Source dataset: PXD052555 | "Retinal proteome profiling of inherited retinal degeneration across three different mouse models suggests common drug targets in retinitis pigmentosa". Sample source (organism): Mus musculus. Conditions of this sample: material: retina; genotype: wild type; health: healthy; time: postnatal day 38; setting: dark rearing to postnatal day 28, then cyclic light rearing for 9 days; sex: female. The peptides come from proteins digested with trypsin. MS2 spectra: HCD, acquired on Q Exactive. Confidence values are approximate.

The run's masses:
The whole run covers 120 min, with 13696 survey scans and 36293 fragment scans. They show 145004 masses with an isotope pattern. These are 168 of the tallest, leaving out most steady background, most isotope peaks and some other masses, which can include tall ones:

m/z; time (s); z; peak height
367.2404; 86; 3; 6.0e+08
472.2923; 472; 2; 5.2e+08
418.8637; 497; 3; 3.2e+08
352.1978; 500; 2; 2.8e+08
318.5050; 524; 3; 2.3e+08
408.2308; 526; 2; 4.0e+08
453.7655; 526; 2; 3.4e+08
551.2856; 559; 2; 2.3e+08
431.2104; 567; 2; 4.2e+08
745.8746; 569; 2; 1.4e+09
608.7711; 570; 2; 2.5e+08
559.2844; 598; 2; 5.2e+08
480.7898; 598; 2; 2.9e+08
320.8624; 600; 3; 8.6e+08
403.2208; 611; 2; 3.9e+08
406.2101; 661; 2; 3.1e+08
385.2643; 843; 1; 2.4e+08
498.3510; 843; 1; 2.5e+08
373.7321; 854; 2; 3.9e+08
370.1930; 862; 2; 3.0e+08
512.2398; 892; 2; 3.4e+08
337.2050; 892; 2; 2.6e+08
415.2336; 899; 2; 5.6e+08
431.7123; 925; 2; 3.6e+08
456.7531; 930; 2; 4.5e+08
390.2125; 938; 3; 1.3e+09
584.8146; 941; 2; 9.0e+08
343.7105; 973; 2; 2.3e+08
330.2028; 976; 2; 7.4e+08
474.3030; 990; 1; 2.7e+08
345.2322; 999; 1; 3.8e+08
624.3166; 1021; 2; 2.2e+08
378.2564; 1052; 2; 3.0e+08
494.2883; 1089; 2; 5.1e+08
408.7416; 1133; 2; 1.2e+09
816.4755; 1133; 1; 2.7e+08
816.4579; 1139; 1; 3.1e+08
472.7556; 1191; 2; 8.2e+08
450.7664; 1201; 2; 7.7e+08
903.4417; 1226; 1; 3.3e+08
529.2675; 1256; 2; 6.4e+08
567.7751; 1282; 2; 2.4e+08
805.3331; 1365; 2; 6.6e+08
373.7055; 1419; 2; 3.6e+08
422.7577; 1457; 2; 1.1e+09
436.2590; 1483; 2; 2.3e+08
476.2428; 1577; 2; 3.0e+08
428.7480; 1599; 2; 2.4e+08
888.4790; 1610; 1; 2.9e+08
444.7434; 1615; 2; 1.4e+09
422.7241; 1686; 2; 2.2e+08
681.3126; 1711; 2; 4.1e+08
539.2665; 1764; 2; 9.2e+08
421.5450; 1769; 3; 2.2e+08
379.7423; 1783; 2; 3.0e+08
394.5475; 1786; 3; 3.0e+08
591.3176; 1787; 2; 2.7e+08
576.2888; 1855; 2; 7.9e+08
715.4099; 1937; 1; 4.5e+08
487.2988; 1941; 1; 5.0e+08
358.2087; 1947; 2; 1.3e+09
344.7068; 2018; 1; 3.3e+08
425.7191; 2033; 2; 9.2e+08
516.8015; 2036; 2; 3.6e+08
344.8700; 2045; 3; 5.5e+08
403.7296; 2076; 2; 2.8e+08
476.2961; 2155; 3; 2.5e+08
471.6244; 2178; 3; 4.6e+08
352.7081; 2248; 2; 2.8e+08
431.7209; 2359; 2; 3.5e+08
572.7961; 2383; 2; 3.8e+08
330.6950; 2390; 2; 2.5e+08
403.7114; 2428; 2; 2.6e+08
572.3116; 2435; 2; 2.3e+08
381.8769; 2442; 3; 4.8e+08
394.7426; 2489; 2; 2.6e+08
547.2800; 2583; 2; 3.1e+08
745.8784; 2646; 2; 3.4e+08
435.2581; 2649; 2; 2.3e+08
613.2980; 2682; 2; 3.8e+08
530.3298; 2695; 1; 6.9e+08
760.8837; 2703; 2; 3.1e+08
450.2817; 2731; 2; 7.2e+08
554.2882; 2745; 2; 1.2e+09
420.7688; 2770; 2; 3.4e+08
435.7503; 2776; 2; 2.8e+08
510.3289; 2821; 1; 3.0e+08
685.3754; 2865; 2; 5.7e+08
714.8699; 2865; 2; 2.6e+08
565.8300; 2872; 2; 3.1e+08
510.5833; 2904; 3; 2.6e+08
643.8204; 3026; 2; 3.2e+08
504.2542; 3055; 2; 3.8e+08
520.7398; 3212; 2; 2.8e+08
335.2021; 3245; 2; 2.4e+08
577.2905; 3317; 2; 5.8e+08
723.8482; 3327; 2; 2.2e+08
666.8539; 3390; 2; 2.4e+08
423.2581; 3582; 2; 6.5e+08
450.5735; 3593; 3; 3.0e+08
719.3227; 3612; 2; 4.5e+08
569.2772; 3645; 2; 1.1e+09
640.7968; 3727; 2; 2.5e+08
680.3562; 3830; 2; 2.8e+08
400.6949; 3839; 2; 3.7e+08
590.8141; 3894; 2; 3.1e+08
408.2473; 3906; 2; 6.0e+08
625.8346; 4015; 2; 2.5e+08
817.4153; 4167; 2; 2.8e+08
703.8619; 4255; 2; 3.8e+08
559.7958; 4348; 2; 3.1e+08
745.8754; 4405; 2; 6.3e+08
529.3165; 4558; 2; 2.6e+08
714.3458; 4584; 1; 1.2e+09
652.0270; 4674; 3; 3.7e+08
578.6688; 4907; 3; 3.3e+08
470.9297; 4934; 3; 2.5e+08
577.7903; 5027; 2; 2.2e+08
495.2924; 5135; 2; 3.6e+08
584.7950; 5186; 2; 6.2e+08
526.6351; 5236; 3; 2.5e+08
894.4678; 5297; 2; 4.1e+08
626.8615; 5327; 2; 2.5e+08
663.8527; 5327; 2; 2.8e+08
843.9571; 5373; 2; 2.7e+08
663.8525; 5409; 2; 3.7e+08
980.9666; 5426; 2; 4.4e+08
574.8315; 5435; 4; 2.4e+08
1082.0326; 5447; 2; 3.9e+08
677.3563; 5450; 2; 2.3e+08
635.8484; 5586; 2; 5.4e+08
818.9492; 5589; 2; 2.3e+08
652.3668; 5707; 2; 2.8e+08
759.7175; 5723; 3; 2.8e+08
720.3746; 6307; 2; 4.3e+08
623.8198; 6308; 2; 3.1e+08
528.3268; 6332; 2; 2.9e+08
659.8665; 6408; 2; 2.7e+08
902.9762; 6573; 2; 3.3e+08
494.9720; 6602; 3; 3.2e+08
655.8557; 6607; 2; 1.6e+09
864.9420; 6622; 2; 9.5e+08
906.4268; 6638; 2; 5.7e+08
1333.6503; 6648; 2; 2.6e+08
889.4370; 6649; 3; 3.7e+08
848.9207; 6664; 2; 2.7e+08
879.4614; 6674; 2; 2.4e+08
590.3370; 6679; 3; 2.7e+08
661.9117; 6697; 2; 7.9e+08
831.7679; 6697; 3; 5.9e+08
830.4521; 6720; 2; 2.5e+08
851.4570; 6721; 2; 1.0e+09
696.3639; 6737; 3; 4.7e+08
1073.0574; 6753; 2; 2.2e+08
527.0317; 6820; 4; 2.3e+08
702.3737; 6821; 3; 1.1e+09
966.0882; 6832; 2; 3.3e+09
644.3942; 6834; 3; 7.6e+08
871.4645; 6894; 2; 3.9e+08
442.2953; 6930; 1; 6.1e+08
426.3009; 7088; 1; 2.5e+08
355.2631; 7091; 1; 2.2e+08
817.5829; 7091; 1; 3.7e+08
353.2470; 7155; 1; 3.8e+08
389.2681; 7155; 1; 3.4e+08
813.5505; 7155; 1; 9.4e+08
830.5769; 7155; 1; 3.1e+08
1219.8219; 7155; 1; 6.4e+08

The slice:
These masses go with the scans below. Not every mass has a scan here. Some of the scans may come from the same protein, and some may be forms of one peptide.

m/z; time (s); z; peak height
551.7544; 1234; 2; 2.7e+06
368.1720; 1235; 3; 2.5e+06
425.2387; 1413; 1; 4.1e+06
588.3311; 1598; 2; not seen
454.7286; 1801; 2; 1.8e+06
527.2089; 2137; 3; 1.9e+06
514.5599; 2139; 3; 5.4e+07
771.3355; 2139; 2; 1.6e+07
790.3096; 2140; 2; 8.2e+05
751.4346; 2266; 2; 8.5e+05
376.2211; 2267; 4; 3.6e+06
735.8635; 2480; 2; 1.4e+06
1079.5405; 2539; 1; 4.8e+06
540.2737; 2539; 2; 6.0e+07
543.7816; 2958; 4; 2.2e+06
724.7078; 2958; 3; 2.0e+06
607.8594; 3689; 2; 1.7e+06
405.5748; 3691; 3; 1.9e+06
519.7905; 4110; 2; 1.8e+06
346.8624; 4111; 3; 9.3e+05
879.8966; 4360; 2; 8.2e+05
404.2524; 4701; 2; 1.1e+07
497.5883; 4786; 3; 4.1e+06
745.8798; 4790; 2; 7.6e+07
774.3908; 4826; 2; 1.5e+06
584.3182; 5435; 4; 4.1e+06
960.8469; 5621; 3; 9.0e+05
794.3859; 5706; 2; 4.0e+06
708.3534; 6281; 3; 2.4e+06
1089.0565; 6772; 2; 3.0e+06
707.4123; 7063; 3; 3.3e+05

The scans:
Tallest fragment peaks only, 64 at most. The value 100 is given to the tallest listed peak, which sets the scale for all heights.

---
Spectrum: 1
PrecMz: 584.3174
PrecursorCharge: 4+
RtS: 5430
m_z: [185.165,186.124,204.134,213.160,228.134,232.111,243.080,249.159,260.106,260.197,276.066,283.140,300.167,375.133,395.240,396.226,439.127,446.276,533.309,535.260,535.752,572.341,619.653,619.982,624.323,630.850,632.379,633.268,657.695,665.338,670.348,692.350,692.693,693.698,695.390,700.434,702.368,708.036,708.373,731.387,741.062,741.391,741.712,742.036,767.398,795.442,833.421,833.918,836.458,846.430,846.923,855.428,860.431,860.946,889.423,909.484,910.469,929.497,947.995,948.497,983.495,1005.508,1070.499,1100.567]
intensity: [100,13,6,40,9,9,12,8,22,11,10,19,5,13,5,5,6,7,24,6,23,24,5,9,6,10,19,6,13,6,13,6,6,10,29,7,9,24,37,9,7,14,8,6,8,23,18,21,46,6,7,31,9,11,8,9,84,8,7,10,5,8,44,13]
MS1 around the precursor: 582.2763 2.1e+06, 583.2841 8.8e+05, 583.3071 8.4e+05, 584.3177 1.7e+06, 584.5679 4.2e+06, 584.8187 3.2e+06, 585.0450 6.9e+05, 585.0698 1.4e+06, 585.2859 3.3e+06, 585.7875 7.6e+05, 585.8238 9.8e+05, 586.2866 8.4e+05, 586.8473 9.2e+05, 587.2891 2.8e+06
Proposed peptides: not identified

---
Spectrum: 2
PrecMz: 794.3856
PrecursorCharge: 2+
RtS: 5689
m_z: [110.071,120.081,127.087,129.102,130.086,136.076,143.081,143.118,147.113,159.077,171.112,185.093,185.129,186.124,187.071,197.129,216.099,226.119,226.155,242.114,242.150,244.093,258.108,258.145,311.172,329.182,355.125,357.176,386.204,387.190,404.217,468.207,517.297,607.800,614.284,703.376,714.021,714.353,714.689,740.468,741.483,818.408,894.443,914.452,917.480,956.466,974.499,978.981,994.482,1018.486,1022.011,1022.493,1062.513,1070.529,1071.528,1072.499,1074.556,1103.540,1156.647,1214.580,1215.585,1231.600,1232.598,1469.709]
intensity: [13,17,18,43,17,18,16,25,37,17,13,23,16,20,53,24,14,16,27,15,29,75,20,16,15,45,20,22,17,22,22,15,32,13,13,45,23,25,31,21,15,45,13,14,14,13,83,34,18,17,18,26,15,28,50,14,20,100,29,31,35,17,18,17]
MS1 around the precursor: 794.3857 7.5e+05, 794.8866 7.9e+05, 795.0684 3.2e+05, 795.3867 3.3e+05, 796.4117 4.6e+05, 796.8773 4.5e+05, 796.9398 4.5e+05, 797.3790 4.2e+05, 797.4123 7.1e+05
Proposed peptides: {"GEGLQEGVDWLQEK": 0.99}
Peak labels: y1-H2O+ 129.102; y1-NH3+ 130.086; internal GL-CO 143.118; y1+ 147.113; a2+ 159.077; internal GL 171.112; b2+ 187.071; a3+ 216.099; internal LQ 242.150; b3+ 244.093; internal QE 258.108; y2-H2O+ 258.145; a4+ 329.182; b4+ 357.176; y3-H2O+ 386.204; y3-NH3+ 387.190; y3+ 404.217; b5-NH3+ 468.207; y4+ 517.297; b6+ 614.284; y5+ 703.376; y6+ 818.408; y7+ 917.480; y8-H2O+ 956.466; y8+ 974.499; y9+ 1103.540; y10-NH3+ 1214.580; y10-NH3+ isotope 1215.585; y10+ 1231.600; y10+ isotope 1232.598

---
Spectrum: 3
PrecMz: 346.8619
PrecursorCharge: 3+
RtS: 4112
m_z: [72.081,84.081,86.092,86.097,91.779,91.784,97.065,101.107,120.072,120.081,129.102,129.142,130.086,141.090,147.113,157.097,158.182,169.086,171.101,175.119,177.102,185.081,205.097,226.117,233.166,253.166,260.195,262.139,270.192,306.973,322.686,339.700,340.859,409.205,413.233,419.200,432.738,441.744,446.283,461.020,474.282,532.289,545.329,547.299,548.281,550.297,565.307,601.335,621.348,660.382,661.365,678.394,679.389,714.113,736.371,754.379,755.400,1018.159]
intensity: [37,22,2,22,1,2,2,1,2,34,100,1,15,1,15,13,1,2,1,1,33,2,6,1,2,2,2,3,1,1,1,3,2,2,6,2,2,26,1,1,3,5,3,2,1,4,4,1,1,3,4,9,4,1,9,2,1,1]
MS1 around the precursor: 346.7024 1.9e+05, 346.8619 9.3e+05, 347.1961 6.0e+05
Proposed peptides: {"GVGFIRFDK": 0.99}
Peak labels: imm. V 72.081; imm. K-NH3 84.081; imm. L/I 86.097; imm. K 101.107; imm. F 120.081; a2+ 129.102; y1-NH3+ 130.086; y1+ 147.113; b2+ 157.097; internal GF-CO 177.102; internal GF 205.097; y2+ 262.139; internal IR 270.192; y5++ 339.700; precursor-H2O+++ 340.859; y3+ 409.205; y6++ 413.233; internal RFD 419.200; y7-H2O++ 432.738; y7++ 441.744; internal GFIR 474.282; internal IRFD 532.289; y4-H2O+ 547.299; y4-NH3+ 548.281; y4+ 565.307; y5-H2O+ 660.382; y5-NH3+ 661.365; y5+ 678.394

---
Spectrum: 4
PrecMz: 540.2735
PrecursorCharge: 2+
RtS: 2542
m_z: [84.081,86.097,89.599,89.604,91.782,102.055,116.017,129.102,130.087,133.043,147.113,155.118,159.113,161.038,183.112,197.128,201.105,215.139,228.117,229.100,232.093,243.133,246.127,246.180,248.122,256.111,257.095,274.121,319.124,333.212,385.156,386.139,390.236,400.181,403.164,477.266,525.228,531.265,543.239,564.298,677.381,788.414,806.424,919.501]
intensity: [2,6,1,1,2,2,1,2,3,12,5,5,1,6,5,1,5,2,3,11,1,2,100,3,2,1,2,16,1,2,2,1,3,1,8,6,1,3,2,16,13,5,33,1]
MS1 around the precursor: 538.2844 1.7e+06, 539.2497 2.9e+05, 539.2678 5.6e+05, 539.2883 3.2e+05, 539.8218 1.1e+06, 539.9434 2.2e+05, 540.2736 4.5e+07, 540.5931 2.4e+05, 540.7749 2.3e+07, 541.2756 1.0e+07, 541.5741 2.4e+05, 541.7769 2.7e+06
Proposed peptides: {"C[Carbamidomethyl]IELSSGSVK": 0.99}
Peak labels: imm. K-NH3 84.081; imm. L/I 86.097; imm. E 102.055; y1-H2O+ 129.102; y1-NH3+ 130.087; a1+ 133.043; y1+ 147.113; internal IE-CO 215.139; internal SSG 232.093; internal IE 243.133; a2+ 246.127; y2+ 246.180; b2-H2O+ 256.111; b2+ 274.121; internal SSGS 319.124; y3+ 333.212; b3-H2O+ 385.156; y4+ 390.236; b3+ 403.164; y5+ 477.266; precursor-H2O++ 531.265; y6+ 564.298; y7+ 677.381; y8-H2O+ 788.414; y8+ 806.424; y9+ 919.501

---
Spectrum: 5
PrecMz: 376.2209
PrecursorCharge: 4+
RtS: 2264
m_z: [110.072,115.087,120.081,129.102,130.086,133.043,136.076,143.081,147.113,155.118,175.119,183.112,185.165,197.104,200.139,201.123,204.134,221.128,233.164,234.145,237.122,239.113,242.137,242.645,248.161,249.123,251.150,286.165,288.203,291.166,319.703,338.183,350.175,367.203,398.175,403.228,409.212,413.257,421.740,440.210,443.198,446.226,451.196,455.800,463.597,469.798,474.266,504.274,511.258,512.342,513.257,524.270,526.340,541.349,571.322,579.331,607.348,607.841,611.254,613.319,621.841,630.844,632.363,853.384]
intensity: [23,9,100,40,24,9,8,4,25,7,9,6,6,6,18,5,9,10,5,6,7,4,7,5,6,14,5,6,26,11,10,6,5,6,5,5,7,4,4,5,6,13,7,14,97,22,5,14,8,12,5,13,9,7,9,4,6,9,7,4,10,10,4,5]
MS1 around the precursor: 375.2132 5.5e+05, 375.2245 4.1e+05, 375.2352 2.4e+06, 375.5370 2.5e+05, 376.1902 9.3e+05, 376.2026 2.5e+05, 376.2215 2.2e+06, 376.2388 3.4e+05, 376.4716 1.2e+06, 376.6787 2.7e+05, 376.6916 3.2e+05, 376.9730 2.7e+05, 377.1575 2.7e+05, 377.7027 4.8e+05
Proposed peptides: {"IGRLVTRAAIC[Carbamidomethyl]SGK": 0.90}
Peak labels: y1-H2O+ 129.102; y1-NH3+ 130.086; imm. C(cam) 133.043; y1+ 147.113; y2+ 204.134; y3+ 291.166; y4+ 451.196; y13+++ 463.597; b9++ 469.798; b10++ 526.340; y11-H2O++ 579.331

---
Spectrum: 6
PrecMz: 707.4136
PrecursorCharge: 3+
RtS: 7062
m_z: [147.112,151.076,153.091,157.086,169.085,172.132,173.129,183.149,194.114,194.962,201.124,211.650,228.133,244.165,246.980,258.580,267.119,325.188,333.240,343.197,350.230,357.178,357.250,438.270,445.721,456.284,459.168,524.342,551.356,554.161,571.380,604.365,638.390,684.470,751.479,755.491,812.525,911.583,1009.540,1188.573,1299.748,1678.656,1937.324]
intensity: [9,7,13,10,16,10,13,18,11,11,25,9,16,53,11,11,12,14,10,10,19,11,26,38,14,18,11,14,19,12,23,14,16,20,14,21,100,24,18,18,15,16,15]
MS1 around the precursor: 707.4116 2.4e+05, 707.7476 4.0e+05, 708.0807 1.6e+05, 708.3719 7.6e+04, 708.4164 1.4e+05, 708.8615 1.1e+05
Proposed peptides: {"ISPILNLEEEAVGAITILPK": 0.99}
Peak labels: y1+ 147.112; a2+ 173.129; b2+ 201.124; internal LN 228.133; y2+ 244.165; internal GAIT 343.197; internal NLE 357.178; y3+ 357.250; internal PILN 438.270; b5+ 524.342; internal PILNL 551.356; y5+ 571.380; b6+ 638.390; y6+ 684.470; b7+ 751.479; y7+ 755.491; y8+ 812.525; y9+ 911.583; b9+ 1009.540

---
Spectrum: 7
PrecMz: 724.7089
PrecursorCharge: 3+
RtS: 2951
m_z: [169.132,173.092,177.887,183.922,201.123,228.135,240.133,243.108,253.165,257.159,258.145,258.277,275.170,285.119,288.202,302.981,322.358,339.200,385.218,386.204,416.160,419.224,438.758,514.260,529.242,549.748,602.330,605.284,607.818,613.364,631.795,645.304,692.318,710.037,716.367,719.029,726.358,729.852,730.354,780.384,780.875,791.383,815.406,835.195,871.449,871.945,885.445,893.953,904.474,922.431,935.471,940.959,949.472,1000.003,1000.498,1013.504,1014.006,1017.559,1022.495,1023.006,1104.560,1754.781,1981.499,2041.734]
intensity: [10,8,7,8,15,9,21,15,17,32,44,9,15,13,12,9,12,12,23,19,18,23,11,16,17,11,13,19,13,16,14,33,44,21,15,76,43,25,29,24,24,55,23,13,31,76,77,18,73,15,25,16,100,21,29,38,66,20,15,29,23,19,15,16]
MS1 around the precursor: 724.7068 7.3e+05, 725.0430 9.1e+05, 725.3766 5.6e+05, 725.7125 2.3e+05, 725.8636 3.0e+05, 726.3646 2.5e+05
Proposed peptides: {"IRDEMVATEQERTPLQQK": 0.99}
Peak labels: b2-NH3+ 253.165; y2-H2O+ 257.159; y2-NH3+ 258.145; y2+ 275.170; internal PLQ 339.200; b3+ 385.218; y3-NH3+ 386.204; b4+ 514.260; y5+ 613.364; b5+ 645.304; precursor-NH3+++ 719.029; b6-H2O+ 726.358; b12++ 729.852; b12++ isotope 730.354; b13++ 780.384; b7+ 815.406; b15++ 885.445; b16-NH3++ 940.959; b16++ 949.472; b17++ 1013.504; b17++ isotope 1014.006

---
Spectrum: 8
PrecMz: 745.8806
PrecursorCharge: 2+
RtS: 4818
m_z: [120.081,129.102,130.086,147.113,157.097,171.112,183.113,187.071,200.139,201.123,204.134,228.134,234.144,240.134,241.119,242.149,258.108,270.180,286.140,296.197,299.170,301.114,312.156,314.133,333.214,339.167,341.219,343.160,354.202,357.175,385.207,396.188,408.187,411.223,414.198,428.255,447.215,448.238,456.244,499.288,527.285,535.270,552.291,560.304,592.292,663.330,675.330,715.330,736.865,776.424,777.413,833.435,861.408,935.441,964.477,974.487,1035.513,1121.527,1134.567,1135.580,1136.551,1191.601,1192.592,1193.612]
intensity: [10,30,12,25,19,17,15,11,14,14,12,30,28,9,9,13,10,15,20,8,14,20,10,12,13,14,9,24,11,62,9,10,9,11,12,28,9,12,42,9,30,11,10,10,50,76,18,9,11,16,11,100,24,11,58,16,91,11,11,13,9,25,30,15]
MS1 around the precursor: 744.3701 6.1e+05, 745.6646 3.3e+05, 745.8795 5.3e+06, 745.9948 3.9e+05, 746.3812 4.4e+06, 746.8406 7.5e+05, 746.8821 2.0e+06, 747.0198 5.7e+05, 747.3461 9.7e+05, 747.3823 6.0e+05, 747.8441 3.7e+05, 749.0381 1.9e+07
Proposed peptides: {"ADIGVAMGIAGSDVSK": 0.99}
Peak labels: y1-H2O+ 129.102; y1-NH3+ 130.086; y1+ 147.113; internal GV 157.097; internal IG 171.112; b2+ 187.071; internal GVA 228.134; y2+ 234.144; internal GIA 242.149; internal IGV 270.180; internal DIG 286.140; internal GIAG 299.170; y3+ 333.214; b4-H2O+ 339.167; internal IGVA 341.219; b4+ 357.175; internal DIGV 385.207; y4+ 448.238; b5+ 456.244; a6+ 499.288; b6+ 527.285; y5+ 535.270; y6+ 592.292; y7+ 663.330; precursor-H2O++ 736.865; y9+ 833.435; y10+ 964.477; y11+ 1035.513; y13+ 1191.601

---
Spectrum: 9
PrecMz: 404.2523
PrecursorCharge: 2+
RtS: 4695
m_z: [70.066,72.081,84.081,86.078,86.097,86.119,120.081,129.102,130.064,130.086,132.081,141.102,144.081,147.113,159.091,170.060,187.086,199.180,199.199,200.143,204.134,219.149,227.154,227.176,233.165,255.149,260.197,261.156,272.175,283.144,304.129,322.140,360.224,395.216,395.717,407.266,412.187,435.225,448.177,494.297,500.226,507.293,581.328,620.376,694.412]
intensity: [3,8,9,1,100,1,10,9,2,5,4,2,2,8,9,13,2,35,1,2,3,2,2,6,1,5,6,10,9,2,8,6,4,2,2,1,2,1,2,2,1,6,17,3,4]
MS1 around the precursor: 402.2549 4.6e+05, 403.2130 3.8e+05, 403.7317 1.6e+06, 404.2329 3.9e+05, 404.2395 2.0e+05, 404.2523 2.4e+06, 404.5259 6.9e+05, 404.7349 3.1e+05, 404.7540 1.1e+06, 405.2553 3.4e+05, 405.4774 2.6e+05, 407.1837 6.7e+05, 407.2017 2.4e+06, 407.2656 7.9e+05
Proposed peptides: {"LLSSFLK": 0.80, "LISSFLK": 0.20}
These differ only by I and L, which have the same mass.
Peak labels, taking the likeliest candidate: imm. K-NH3 84.081; imm. L/I 86.097; imm. F 120.081; y1-H2O+ 129.102; y1-NH3+ 130.086; y1+ 147.113; a2+ 199.180; b2+ 227.176; y2+ 260.197; internal SSF-H2O 304.129; internal SSF 322.140; y3+ 407.266; internal LSSF 435.225; y4+ 494.297; y5+ 581.328; y6+ 694.412

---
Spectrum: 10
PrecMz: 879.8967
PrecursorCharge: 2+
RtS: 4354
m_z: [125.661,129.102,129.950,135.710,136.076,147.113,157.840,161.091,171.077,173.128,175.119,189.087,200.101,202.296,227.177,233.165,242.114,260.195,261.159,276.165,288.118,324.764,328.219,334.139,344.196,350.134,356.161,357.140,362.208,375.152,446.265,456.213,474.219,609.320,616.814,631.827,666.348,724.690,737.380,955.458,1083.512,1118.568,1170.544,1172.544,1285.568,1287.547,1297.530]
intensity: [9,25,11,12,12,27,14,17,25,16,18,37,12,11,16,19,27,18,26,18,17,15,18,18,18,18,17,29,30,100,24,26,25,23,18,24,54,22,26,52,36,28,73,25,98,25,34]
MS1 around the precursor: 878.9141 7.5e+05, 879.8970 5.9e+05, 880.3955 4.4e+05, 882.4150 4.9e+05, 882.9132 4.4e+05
Proposed peptides: {"STADVDSGASMAGYADLK": 0.99}
Peak labels: y1-H2O+ 129.102; imm. Y 136.076; y1+ 147.113; a2+ 161.091; b2-H2O+ 171.077; b2+ 189.087; b3-H2O+ 242.114; y2+ 260.195; internal TAD 288.118; internal YAD 350.134; b4-H2O+ 357.140; b4+ 375.152; y4+ 446.265; b5-H2O+ 456.213; b5+ 474.219; y5+ 609.320; y6+ 666.348; y7+ 737.380; y9+ 955.458; y11+ 1083.512; y12+ 1170.544; y13+ 1285.568

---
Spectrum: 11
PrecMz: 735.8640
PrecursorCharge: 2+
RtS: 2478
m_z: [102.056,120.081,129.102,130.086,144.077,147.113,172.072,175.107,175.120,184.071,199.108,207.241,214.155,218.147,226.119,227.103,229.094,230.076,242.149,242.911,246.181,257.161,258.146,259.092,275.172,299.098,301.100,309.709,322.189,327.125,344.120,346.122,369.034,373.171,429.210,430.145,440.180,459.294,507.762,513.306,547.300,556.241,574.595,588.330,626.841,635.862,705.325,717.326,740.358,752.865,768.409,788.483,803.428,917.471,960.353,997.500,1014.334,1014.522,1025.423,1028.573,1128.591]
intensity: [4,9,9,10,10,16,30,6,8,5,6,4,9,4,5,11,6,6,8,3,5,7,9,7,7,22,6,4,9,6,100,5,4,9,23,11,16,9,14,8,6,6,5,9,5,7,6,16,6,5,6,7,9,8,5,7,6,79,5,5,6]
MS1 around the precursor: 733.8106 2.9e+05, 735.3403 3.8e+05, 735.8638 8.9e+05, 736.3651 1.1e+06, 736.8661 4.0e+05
Proposed peptides: {"[Carbamidomethyl]-GGGDLPNSQEALQK": 0.70, "none of these": 0.30}
Peak labels: imm. E 102.056; y1-H2O+ 129.102; y1-NH3+ 130.086; a2+ 144.077; y1+ 147.113; b2+ 172.072; internal LQ-CO 214.155; b3+ 229.094; internal GGD 230.076; internal LQ 242.149; y2-H2O+ 257.161; y2-NH3+ 258.146; y2+ 275.172; b4+ 344.120; y4+ 459.294; y9++ 507.762; y5+ 588.330; y7+ 803.428; y8+ 917.471; y9-NH3+ 997.500; y9+ 1014.522

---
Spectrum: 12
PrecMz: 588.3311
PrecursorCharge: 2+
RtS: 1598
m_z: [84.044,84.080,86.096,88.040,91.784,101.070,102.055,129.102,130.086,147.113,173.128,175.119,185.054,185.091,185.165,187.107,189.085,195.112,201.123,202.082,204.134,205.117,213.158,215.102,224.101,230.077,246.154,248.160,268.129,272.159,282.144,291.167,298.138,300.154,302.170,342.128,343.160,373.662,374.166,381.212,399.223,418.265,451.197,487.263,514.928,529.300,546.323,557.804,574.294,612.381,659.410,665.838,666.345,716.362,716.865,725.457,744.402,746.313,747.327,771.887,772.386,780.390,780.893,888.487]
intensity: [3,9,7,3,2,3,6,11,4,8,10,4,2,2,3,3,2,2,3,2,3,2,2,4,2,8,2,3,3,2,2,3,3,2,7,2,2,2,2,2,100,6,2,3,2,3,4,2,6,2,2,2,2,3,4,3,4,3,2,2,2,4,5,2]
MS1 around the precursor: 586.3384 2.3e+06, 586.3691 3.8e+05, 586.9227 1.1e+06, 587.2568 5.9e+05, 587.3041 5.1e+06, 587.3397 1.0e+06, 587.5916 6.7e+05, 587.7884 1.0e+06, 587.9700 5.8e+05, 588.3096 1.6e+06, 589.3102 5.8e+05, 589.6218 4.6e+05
Relative to scan 5, the neutral mass is about 326.21 Da lighter. Recurring here: that scan's y1+, y2+, y3+ and y4+.
Proposed peptides: {"LVTRAAIC[Carbamidomethyl]SGK": 0.90}
Peak labels: imm. K-NH3 84.080; imm. L/I 86.096; y1-H2O+ 129.102; y1-NH3+ 130.086; y1+ 147.113; a2+ 185.165; y2-NH3+ 187.107; y2+ 204.134; b2+ 213.158; y3+ 291.167; y4+ 451.197; b6+ 612.381; b7+ 725.457

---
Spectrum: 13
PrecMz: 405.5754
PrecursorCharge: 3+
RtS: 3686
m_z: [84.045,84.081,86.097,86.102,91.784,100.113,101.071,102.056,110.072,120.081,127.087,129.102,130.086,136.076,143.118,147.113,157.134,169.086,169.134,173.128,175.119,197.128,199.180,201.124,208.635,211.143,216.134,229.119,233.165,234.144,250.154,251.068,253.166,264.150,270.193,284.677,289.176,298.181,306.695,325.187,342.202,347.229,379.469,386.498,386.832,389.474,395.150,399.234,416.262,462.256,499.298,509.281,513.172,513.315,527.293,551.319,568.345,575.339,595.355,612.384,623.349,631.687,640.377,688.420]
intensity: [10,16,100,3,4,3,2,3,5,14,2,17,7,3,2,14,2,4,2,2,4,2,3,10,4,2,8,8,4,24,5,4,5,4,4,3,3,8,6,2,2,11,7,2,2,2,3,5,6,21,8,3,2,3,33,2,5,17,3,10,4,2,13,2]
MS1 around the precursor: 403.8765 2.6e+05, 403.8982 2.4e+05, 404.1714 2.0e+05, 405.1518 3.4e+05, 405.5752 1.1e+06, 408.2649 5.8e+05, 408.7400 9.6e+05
Proposed peptides: {"LREQILDLSK": 0.99}
Peak labels: imm. E-H2O 84.045; imm. K-NH3 84.081; imm. L/I 86.097; imm. Q 101.071; imm. E 102.056; b2-NH3++ 127.087; y1-H2O+ 129.102; y1-NH3+ 130.086; y1+ 147.113; internal LS-CO 173.128; internal LS 201.124; y2-H2O+ 216.134; internal LD 229.119; y2+ 234.144; b2-NH3+ 253.166; b4++ 264.150; b2+ 270.193; internal ILD 342.202; y3+ 347.229; b3+ 399.234; y4+ 462.256; a4+ 499.298; b4-H2O+ 509.281; b4+ 527.293; y9++ 551.319; y5+ 575.339; a5+ 612.384; b5-NH3+ 623.349; b5+ 640.377; y6+ 688.420

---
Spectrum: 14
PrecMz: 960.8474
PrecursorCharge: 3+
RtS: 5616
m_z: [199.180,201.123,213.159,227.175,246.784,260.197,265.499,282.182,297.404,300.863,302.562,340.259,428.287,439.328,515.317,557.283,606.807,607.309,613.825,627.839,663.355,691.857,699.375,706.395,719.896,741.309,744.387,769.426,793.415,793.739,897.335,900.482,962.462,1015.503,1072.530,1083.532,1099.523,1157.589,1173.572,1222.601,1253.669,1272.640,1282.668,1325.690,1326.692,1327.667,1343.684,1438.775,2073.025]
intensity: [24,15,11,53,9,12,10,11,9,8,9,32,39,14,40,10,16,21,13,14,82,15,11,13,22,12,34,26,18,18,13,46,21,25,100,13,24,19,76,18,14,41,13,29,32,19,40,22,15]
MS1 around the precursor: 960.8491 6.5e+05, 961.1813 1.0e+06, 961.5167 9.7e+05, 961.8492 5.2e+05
Proposed peptides: {"LIIVEGC[Carbamidomethyl]QRQGAIVAVTGDGVNDSPALK": 0.99}
Peak labels: a2+ 199.180; internal VT 201.123; internal IV 213.159; b2+ 227.175; y2+ 260.197; internal PAL 282.182; b3+ 340.259; y4+ 428.287; b4+ 439.328; y5+ 515.317; b11++ 627.839; b12++ 663.355; b13++ 719.896; y7+ 744.387; b14++ 769.426; y9+ 900.482; y10+ 1015.503; y11+ 1072.530; y12+ 1173.572; y13+ 1272.640; b12+ 1325.690; b12+ isotope 1326.692; y26++ 1327.667; y14+ 1343.684; b13+ 1438.775

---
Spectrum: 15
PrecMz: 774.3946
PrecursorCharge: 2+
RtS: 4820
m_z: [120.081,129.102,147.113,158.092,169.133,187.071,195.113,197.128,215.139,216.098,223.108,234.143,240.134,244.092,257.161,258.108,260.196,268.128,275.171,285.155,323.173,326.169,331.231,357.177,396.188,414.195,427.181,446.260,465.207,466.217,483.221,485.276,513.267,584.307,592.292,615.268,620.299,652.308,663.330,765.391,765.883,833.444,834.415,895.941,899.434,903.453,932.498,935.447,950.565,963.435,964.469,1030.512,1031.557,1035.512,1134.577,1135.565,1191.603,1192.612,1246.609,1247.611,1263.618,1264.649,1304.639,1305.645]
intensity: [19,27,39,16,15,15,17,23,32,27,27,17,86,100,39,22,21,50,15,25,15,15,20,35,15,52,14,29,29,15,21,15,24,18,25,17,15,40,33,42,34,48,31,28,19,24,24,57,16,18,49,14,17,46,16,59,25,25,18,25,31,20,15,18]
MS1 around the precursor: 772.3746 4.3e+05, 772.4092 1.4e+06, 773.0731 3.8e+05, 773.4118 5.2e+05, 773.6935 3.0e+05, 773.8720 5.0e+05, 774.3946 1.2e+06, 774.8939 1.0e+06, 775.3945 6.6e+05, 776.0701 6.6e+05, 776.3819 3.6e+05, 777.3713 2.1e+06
Proposed peptides: {"[Carbamidomethyl]-ADIGVAMGIAGSDVSK": 0.35, "none of these": 0.65}
Peak labels: y1-H2O+ 129.102; y1+ 147.113; a2+ 216.098; y2+ 234.143; b2+ 244.092; b3+ 357.177; b4-H2O+ 396.188; b4+ 414.195; b5+ 513.267; b6+ 584.307; y6+ 592.292; y7+ 663.330; precursor-H2O++ 765.391; precursor-NH3++ 765.883; y9+ 833.444; y10+ 964.469; y11+ 1035.512; y12+ 1134.577; y13+ 1191.603; y13+ isotope 1192.612

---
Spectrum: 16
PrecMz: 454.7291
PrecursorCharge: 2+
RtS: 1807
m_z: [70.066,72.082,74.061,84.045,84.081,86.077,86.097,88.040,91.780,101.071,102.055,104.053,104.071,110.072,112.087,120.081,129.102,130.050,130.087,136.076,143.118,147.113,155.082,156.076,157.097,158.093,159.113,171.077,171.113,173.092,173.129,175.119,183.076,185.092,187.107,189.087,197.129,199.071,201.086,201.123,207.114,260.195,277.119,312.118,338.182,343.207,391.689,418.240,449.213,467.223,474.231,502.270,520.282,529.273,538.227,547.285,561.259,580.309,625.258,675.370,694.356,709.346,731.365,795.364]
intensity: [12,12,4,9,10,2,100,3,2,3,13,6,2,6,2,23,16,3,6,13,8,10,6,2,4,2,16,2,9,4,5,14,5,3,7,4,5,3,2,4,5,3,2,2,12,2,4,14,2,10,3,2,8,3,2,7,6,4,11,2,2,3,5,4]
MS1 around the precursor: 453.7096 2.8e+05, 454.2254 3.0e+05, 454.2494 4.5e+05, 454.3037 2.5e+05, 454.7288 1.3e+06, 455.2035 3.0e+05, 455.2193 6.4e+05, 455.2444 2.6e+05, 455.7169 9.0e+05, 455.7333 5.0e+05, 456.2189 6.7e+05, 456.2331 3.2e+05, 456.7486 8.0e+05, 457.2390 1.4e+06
Proposed peptides: {"LGLSEM[Oxidation]SR": 0.99}
Peak labels: imm. E-H2O 84.045; imm. L/I 86.097; imm. E 102.055; imm. M 104.053; imm. R-NH3 112.087; a2+ 143.118; y1-NH3+ 158.093; b2+ 171.113; y1+ 175.119; y4-CH4SO+ 474.231; y4+ 538.227; y5-CH4SO+ 561.259; y5+ 625.258; y7-CH4SO+ 731.365; y7+ 795.364

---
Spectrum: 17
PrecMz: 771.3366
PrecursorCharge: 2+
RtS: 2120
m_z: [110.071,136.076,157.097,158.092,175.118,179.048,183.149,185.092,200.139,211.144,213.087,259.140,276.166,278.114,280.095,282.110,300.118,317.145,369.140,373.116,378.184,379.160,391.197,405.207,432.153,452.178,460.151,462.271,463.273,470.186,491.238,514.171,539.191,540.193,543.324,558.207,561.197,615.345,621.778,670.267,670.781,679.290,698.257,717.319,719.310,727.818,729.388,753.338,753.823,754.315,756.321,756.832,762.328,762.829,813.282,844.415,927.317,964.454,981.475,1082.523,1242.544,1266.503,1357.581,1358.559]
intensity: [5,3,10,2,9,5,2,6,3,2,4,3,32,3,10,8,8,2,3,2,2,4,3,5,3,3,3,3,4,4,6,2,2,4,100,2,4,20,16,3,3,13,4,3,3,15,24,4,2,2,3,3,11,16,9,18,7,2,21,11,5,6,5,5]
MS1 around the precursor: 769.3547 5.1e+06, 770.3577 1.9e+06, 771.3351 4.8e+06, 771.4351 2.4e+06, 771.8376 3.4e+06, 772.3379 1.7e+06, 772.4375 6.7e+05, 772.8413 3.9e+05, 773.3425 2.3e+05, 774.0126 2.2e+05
Proposed peptides: {"SPDC[Carbamidomethyl]THDNPLETR": 0.99}
Peak labels: imm. H 110.071; a2+ 157.097; y1-NH3+ 158.092; y1+ 175.118; internal PL-CO 183.149; b2+ 185.092; internal PL 211.144; internal PD 213.087; y2-NH3+ 259.140; y2+ 276.166; b3-H2O+ 282.110; b3+ 300.118; internal PDC[Carbamidomethyl] 373.116; y3+ 405.207; a4+ 432.153; b4+ 460.151; y8++ 491.238; internal DC[Carbamidomethyl]TH 514.171; b5+ 561.197; y5+ 615.345; y10++ 621.778; y11-NH3++ 670.781; y11++ 679.290; b6+ 698.257; y12-NH3++ 719.310; y12++ 727.818; y6+ 729.388; precursor-H2O++ 762.328; precursor-NH3++ 762.829; b7+ 813.282; y7+ 844.415; b8+ 927.317; y8-NH3+ 964.454; y8+ 981.475; y9+ 1082.523; y10+ 1242.544; b11+ 1266.503; y11+ 1357.581

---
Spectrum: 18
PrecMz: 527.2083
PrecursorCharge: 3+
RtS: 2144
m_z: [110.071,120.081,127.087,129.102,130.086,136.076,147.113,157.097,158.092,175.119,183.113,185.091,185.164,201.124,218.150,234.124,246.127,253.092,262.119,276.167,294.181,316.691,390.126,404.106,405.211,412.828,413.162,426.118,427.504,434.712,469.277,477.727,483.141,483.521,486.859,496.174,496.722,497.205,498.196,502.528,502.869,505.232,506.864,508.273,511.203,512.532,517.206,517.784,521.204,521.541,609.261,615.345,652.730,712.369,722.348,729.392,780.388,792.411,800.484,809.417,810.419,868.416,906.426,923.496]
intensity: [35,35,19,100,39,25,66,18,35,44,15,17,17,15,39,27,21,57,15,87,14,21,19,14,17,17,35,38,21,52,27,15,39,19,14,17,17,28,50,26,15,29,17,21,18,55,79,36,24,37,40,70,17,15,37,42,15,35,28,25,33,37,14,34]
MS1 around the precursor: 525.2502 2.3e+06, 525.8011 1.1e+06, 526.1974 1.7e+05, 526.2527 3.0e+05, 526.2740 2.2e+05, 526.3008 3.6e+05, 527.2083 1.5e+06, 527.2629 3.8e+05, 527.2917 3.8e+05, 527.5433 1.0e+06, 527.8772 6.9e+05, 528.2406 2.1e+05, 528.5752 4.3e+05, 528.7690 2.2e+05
Against scan 17, this peptide measures about 37.94 Da heavier. The peaks in common include scan 17's b2+, y1+, y2+, y3+, y5+ and y6+.
Proposed peptides: {"SPDC[Carbamidomethyl]THDNPLETR, carrying a calcium ion in place of two protons (+37.947 Da) at an undetermined site": 0.90}
Peak labels: imm. H 110.071; a2+ 157.097; y1-NH3+ 158.092; y1+ 175.119; b2+ 185.091; y2+ 276.167; y3+ 405.211; b7++ 426.118; y10+++ 427.504; b8++ 483.141; y12+++ 498.196; precursor-H2O+++ 521.204; precursor-NH3+++ 521.541; y5+ 615.345; b11++ 652.730; y6-NH3+ 712.369; y6+ 729.392

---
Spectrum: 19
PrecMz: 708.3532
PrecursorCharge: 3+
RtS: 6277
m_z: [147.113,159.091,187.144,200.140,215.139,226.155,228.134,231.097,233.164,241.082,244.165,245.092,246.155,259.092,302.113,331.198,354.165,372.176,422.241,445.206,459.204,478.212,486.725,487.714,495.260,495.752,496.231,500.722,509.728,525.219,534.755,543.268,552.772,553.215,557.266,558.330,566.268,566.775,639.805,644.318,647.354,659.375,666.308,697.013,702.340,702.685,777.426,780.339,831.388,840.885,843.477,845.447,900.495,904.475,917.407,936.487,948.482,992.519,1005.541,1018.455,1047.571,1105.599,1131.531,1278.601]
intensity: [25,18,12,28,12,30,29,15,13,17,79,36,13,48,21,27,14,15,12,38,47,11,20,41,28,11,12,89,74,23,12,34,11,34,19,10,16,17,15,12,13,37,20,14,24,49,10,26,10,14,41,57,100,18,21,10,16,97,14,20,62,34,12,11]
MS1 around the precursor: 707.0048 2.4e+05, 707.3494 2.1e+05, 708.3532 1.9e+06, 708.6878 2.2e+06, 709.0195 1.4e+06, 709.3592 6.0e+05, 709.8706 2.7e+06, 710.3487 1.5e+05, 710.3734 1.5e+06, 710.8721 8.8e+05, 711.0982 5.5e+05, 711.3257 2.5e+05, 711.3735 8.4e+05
Proposed peptides: {"FN[Ammonia-loss]GGGHINHTIFWTNLSPK": 0.70, "none of these": 0.30}
Peak labels: y1+ 147.113; imm. W 159.091; internal TI-CO 187.144; internal IN-CO 200.140; internal TI 215.139; y2-H2O+ 226.155; internal IN 228.134; y2+ 244.165; b2+ 245.092; b3+ 302.113; y3+ 331.198; b9++ 459.204; b10-H2O++ 500.722; b10++ 509.728; a6+ 525.219; b6+ 553.215; b11-H2O++ 557.266; y5+ 558.330; b11++ 566.268; b12++ 639.805; y6+ 659.375; precursor-NH3+++ 702.685; b8+ 780.339; b15-H2O++ 831.388; y7+ 845.447; b9+ 917.407; y8+ 992.519; b10+ 1018.455; y9+ 1105.599; b11+ 1131.531; b12+ 1278.601

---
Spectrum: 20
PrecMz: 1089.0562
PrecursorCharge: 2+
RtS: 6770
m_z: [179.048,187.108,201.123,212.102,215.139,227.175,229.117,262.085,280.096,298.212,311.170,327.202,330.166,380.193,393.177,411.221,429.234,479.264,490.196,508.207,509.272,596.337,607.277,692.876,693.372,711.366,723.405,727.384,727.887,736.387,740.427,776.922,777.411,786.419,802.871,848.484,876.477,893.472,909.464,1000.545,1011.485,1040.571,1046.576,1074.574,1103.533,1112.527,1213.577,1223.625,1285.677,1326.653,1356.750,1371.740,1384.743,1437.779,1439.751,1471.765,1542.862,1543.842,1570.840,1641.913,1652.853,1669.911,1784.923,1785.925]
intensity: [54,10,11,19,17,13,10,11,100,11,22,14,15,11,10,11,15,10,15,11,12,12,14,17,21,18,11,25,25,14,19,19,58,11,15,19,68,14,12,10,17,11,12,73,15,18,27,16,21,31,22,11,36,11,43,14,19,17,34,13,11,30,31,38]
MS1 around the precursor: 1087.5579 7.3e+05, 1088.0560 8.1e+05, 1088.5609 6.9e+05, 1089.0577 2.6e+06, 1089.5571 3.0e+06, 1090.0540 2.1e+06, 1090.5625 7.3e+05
Proposed peptides: {"LTGMAFRVPTPNVSVVDLTC[Carbamidomethyl]": 0.99}
Peak labels: y1+ 179.048; internal VS 187.108; internal DL-CO 201.123; internal PN 212.102; b2+ 215.139; internal DL 229.117; y2-H2O+ 262.085; y2+ 280.096; internal PNV 311.170; internal DLT 330.166; y3+ 393.177; internal VDLT 429.234; y4-H2O+ 490.196; y4+ 508.207; internal PTPNV 509.272; internal PNVSVV 596.337; y5+ 607.277; b13++ 692.876; b13++ isotope 693.372; b14-H2O++ 727.384; b14-NH3++ 727.887; b14++ 736.387; b15-H2O++ 776.922; b7+ 777.411; a8+ 848.484; b8+ 876.477; a10+ 1046.576; b10+ 1074.574; y10+ 1103.533; b12+ 1285.677; a13+ 1356.750; b13+ 1384.743; b14+ 1471.765; b15+ 1570.840; a16+ 1641.913; b16+ 1669.911; b17+ 1784.923; b17+ isotope 1785.925

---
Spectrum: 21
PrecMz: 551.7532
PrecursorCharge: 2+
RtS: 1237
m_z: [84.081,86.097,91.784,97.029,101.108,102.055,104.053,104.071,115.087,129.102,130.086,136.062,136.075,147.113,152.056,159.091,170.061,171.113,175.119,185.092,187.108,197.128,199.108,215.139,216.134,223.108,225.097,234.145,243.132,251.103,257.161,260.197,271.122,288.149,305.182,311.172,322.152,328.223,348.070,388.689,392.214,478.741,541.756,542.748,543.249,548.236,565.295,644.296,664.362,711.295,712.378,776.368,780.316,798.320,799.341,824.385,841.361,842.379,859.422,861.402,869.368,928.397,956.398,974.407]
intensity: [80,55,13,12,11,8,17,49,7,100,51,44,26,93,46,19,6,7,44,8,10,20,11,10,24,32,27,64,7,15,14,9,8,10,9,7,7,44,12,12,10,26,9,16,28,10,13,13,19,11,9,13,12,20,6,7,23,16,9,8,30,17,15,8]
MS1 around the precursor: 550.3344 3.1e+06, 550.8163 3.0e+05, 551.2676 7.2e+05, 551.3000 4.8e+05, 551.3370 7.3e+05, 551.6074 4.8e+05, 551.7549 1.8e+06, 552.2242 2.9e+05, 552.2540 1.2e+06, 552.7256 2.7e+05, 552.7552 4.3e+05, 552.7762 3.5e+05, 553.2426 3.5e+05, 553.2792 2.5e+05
Proposed peptides: {"MREMYSASK": 0.99}
Peak labels: imm. K-NH3 84.081; imm. K 101.108; imm. E 102.055; imm. M 104.053; y1-H2O+ 129.102; y1-NH3+ 130.086; imm. Y 136.075; y1+ 147.113; y2-H2O+ 216.134; y2+ 234.145; b2-NH3+ 271.122; b2+ 288.149; y3+ 305.182; y4+ 392.214; precursor-H2O++ 542.748; b4+ 548.236; b5+ 711.295; b6-H2O+ 780.316; b6+ 798.320; b7+ 869.368; a8+ 928.397; b8+ 956.398

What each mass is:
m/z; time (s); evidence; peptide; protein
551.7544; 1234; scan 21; MREMYSASK; Ahcy
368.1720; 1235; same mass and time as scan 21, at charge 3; MREMYSASK; Ahcy
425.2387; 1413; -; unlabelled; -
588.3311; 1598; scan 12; LVTRAAIC[Carbamidomethyl]SGK; Gapdh
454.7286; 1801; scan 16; LGLSEM[Oxidation]SR; Calb2
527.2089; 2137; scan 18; SPDC[Carbamidomethyl]THDNPLETR, carrying a calcium ion in place of two protons (+37.947 Da) at an undetermined site; Atp1a3
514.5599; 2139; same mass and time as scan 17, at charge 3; SPDC[Carbamidomethyl]THDNPLETR; Atp1a3
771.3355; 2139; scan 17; SPDC[Carbamidomethyl]THDNPLETR; Atp1a3
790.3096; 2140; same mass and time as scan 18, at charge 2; SPDC[Carbamidomethyl]THDNPLETR with a calcium ion in place of two protons (+37.947 Da) (unlocalised); Atp1a3
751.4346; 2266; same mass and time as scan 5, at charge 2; IGRLVTRAAIC[Carbamidomethyl]SGK; Gapdh
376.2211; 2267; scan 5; IGRLVTRAAIC[Carbamidomethyl]SGK; Gapdh
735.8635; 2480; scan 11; [Carbamidomethyl]-GGGDLPNSQEALQK (uncertain); Ddah2, if the peptide is right
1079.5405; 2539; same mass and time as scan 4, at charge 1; C[Carbamidomethyl]IELSSGSVK; Atp1a3
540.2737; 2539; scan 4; C[Carbamidomethyl]IELSSGSVK; Atp1a3
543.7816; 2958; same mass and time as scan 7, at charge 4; IRDEMVATEQERTPLQQK; Atp2a2
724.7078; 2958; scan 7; IRDEMVATEQERTPLQQK; Atp2a2
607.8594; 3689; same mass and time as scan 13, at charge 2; LREQILDLSK; Ccdc126 (or a close relative)
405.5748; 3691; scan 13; LREQILDLSK; Ccdc126 (or a close relative)
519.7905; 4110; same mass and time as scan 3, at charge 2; GVGFIRFDK; Elavl3 (or a close relative)
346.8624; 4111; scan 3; GVGFIRFDK; Elavl3 (or a close relative)
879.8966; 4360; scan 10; STADVDSGASMAGYADLK; Ccdc126
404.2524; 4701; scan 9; LLSSFLK (I or L uncertain); Epb41 (or a close relative)
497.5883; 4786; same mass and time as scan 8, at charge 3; ADIGVAMGIAGSDVSK; Atp1a3
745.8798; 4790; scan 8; ADIGVAMGIAGSDVSK; Atp1a3
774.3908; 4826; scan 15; [Carbamidomethyl]-ADIGVAMGIAGSDVSK (only a guess); Atp1a3, if the peptide is right
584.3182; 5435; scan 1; unlabelled; -
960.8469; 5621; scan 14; LIIVEGC[Carbamidomethyl]QRQGAIVAVTGDGVNDSPALK; Atp1a3 (or a close relative)
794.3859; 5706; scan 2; GEGLQEGVDWLQEK; Arl6
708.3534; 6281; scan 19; FN[Ammonia-loss]GGGHINHTIFWTNLSPK (uncertain); Sod2, if the peptide is right
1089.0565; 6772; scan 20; LTGMAFRVPTPNVSVVDLTC[Carbamidomethyl]; Gapdh (or a close relative)
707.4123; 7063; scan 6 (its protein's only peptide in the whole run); ISPILNLEEEAVGAITILPK; Grm6 (rests on one peptide)

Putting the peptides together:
- Scans 4, 8, 14, 17 and 18: 4 peptides of Sodium/potassium-transporting ATPase subunit alpha-3 (Atp1a3, Q6PIC6). These scans cover residues 218-230, 449-458, 689-716 and 718-733 of its 1013 residues. 1 of the peptides could also come from a close relative. Scan 15 may belong here too.
- Scans 5, 12 and 20: 3 peptides of Glyceraldehyde-3-phosphate dehydrogenase (Gapdh, P16858). These scans cover residues 12-25 and 226-245 of its 333 residues. 1 of the peptides could also come from a close relative.
- Scans 10 and 13: 2 peptides of Coiled-coil domain-containing protein 126 (Ccdc126, Q8BIS8). These scans cover residues 45-54 and 66-83 of its 140 residues. 1 of the peptides could also come from a close relative.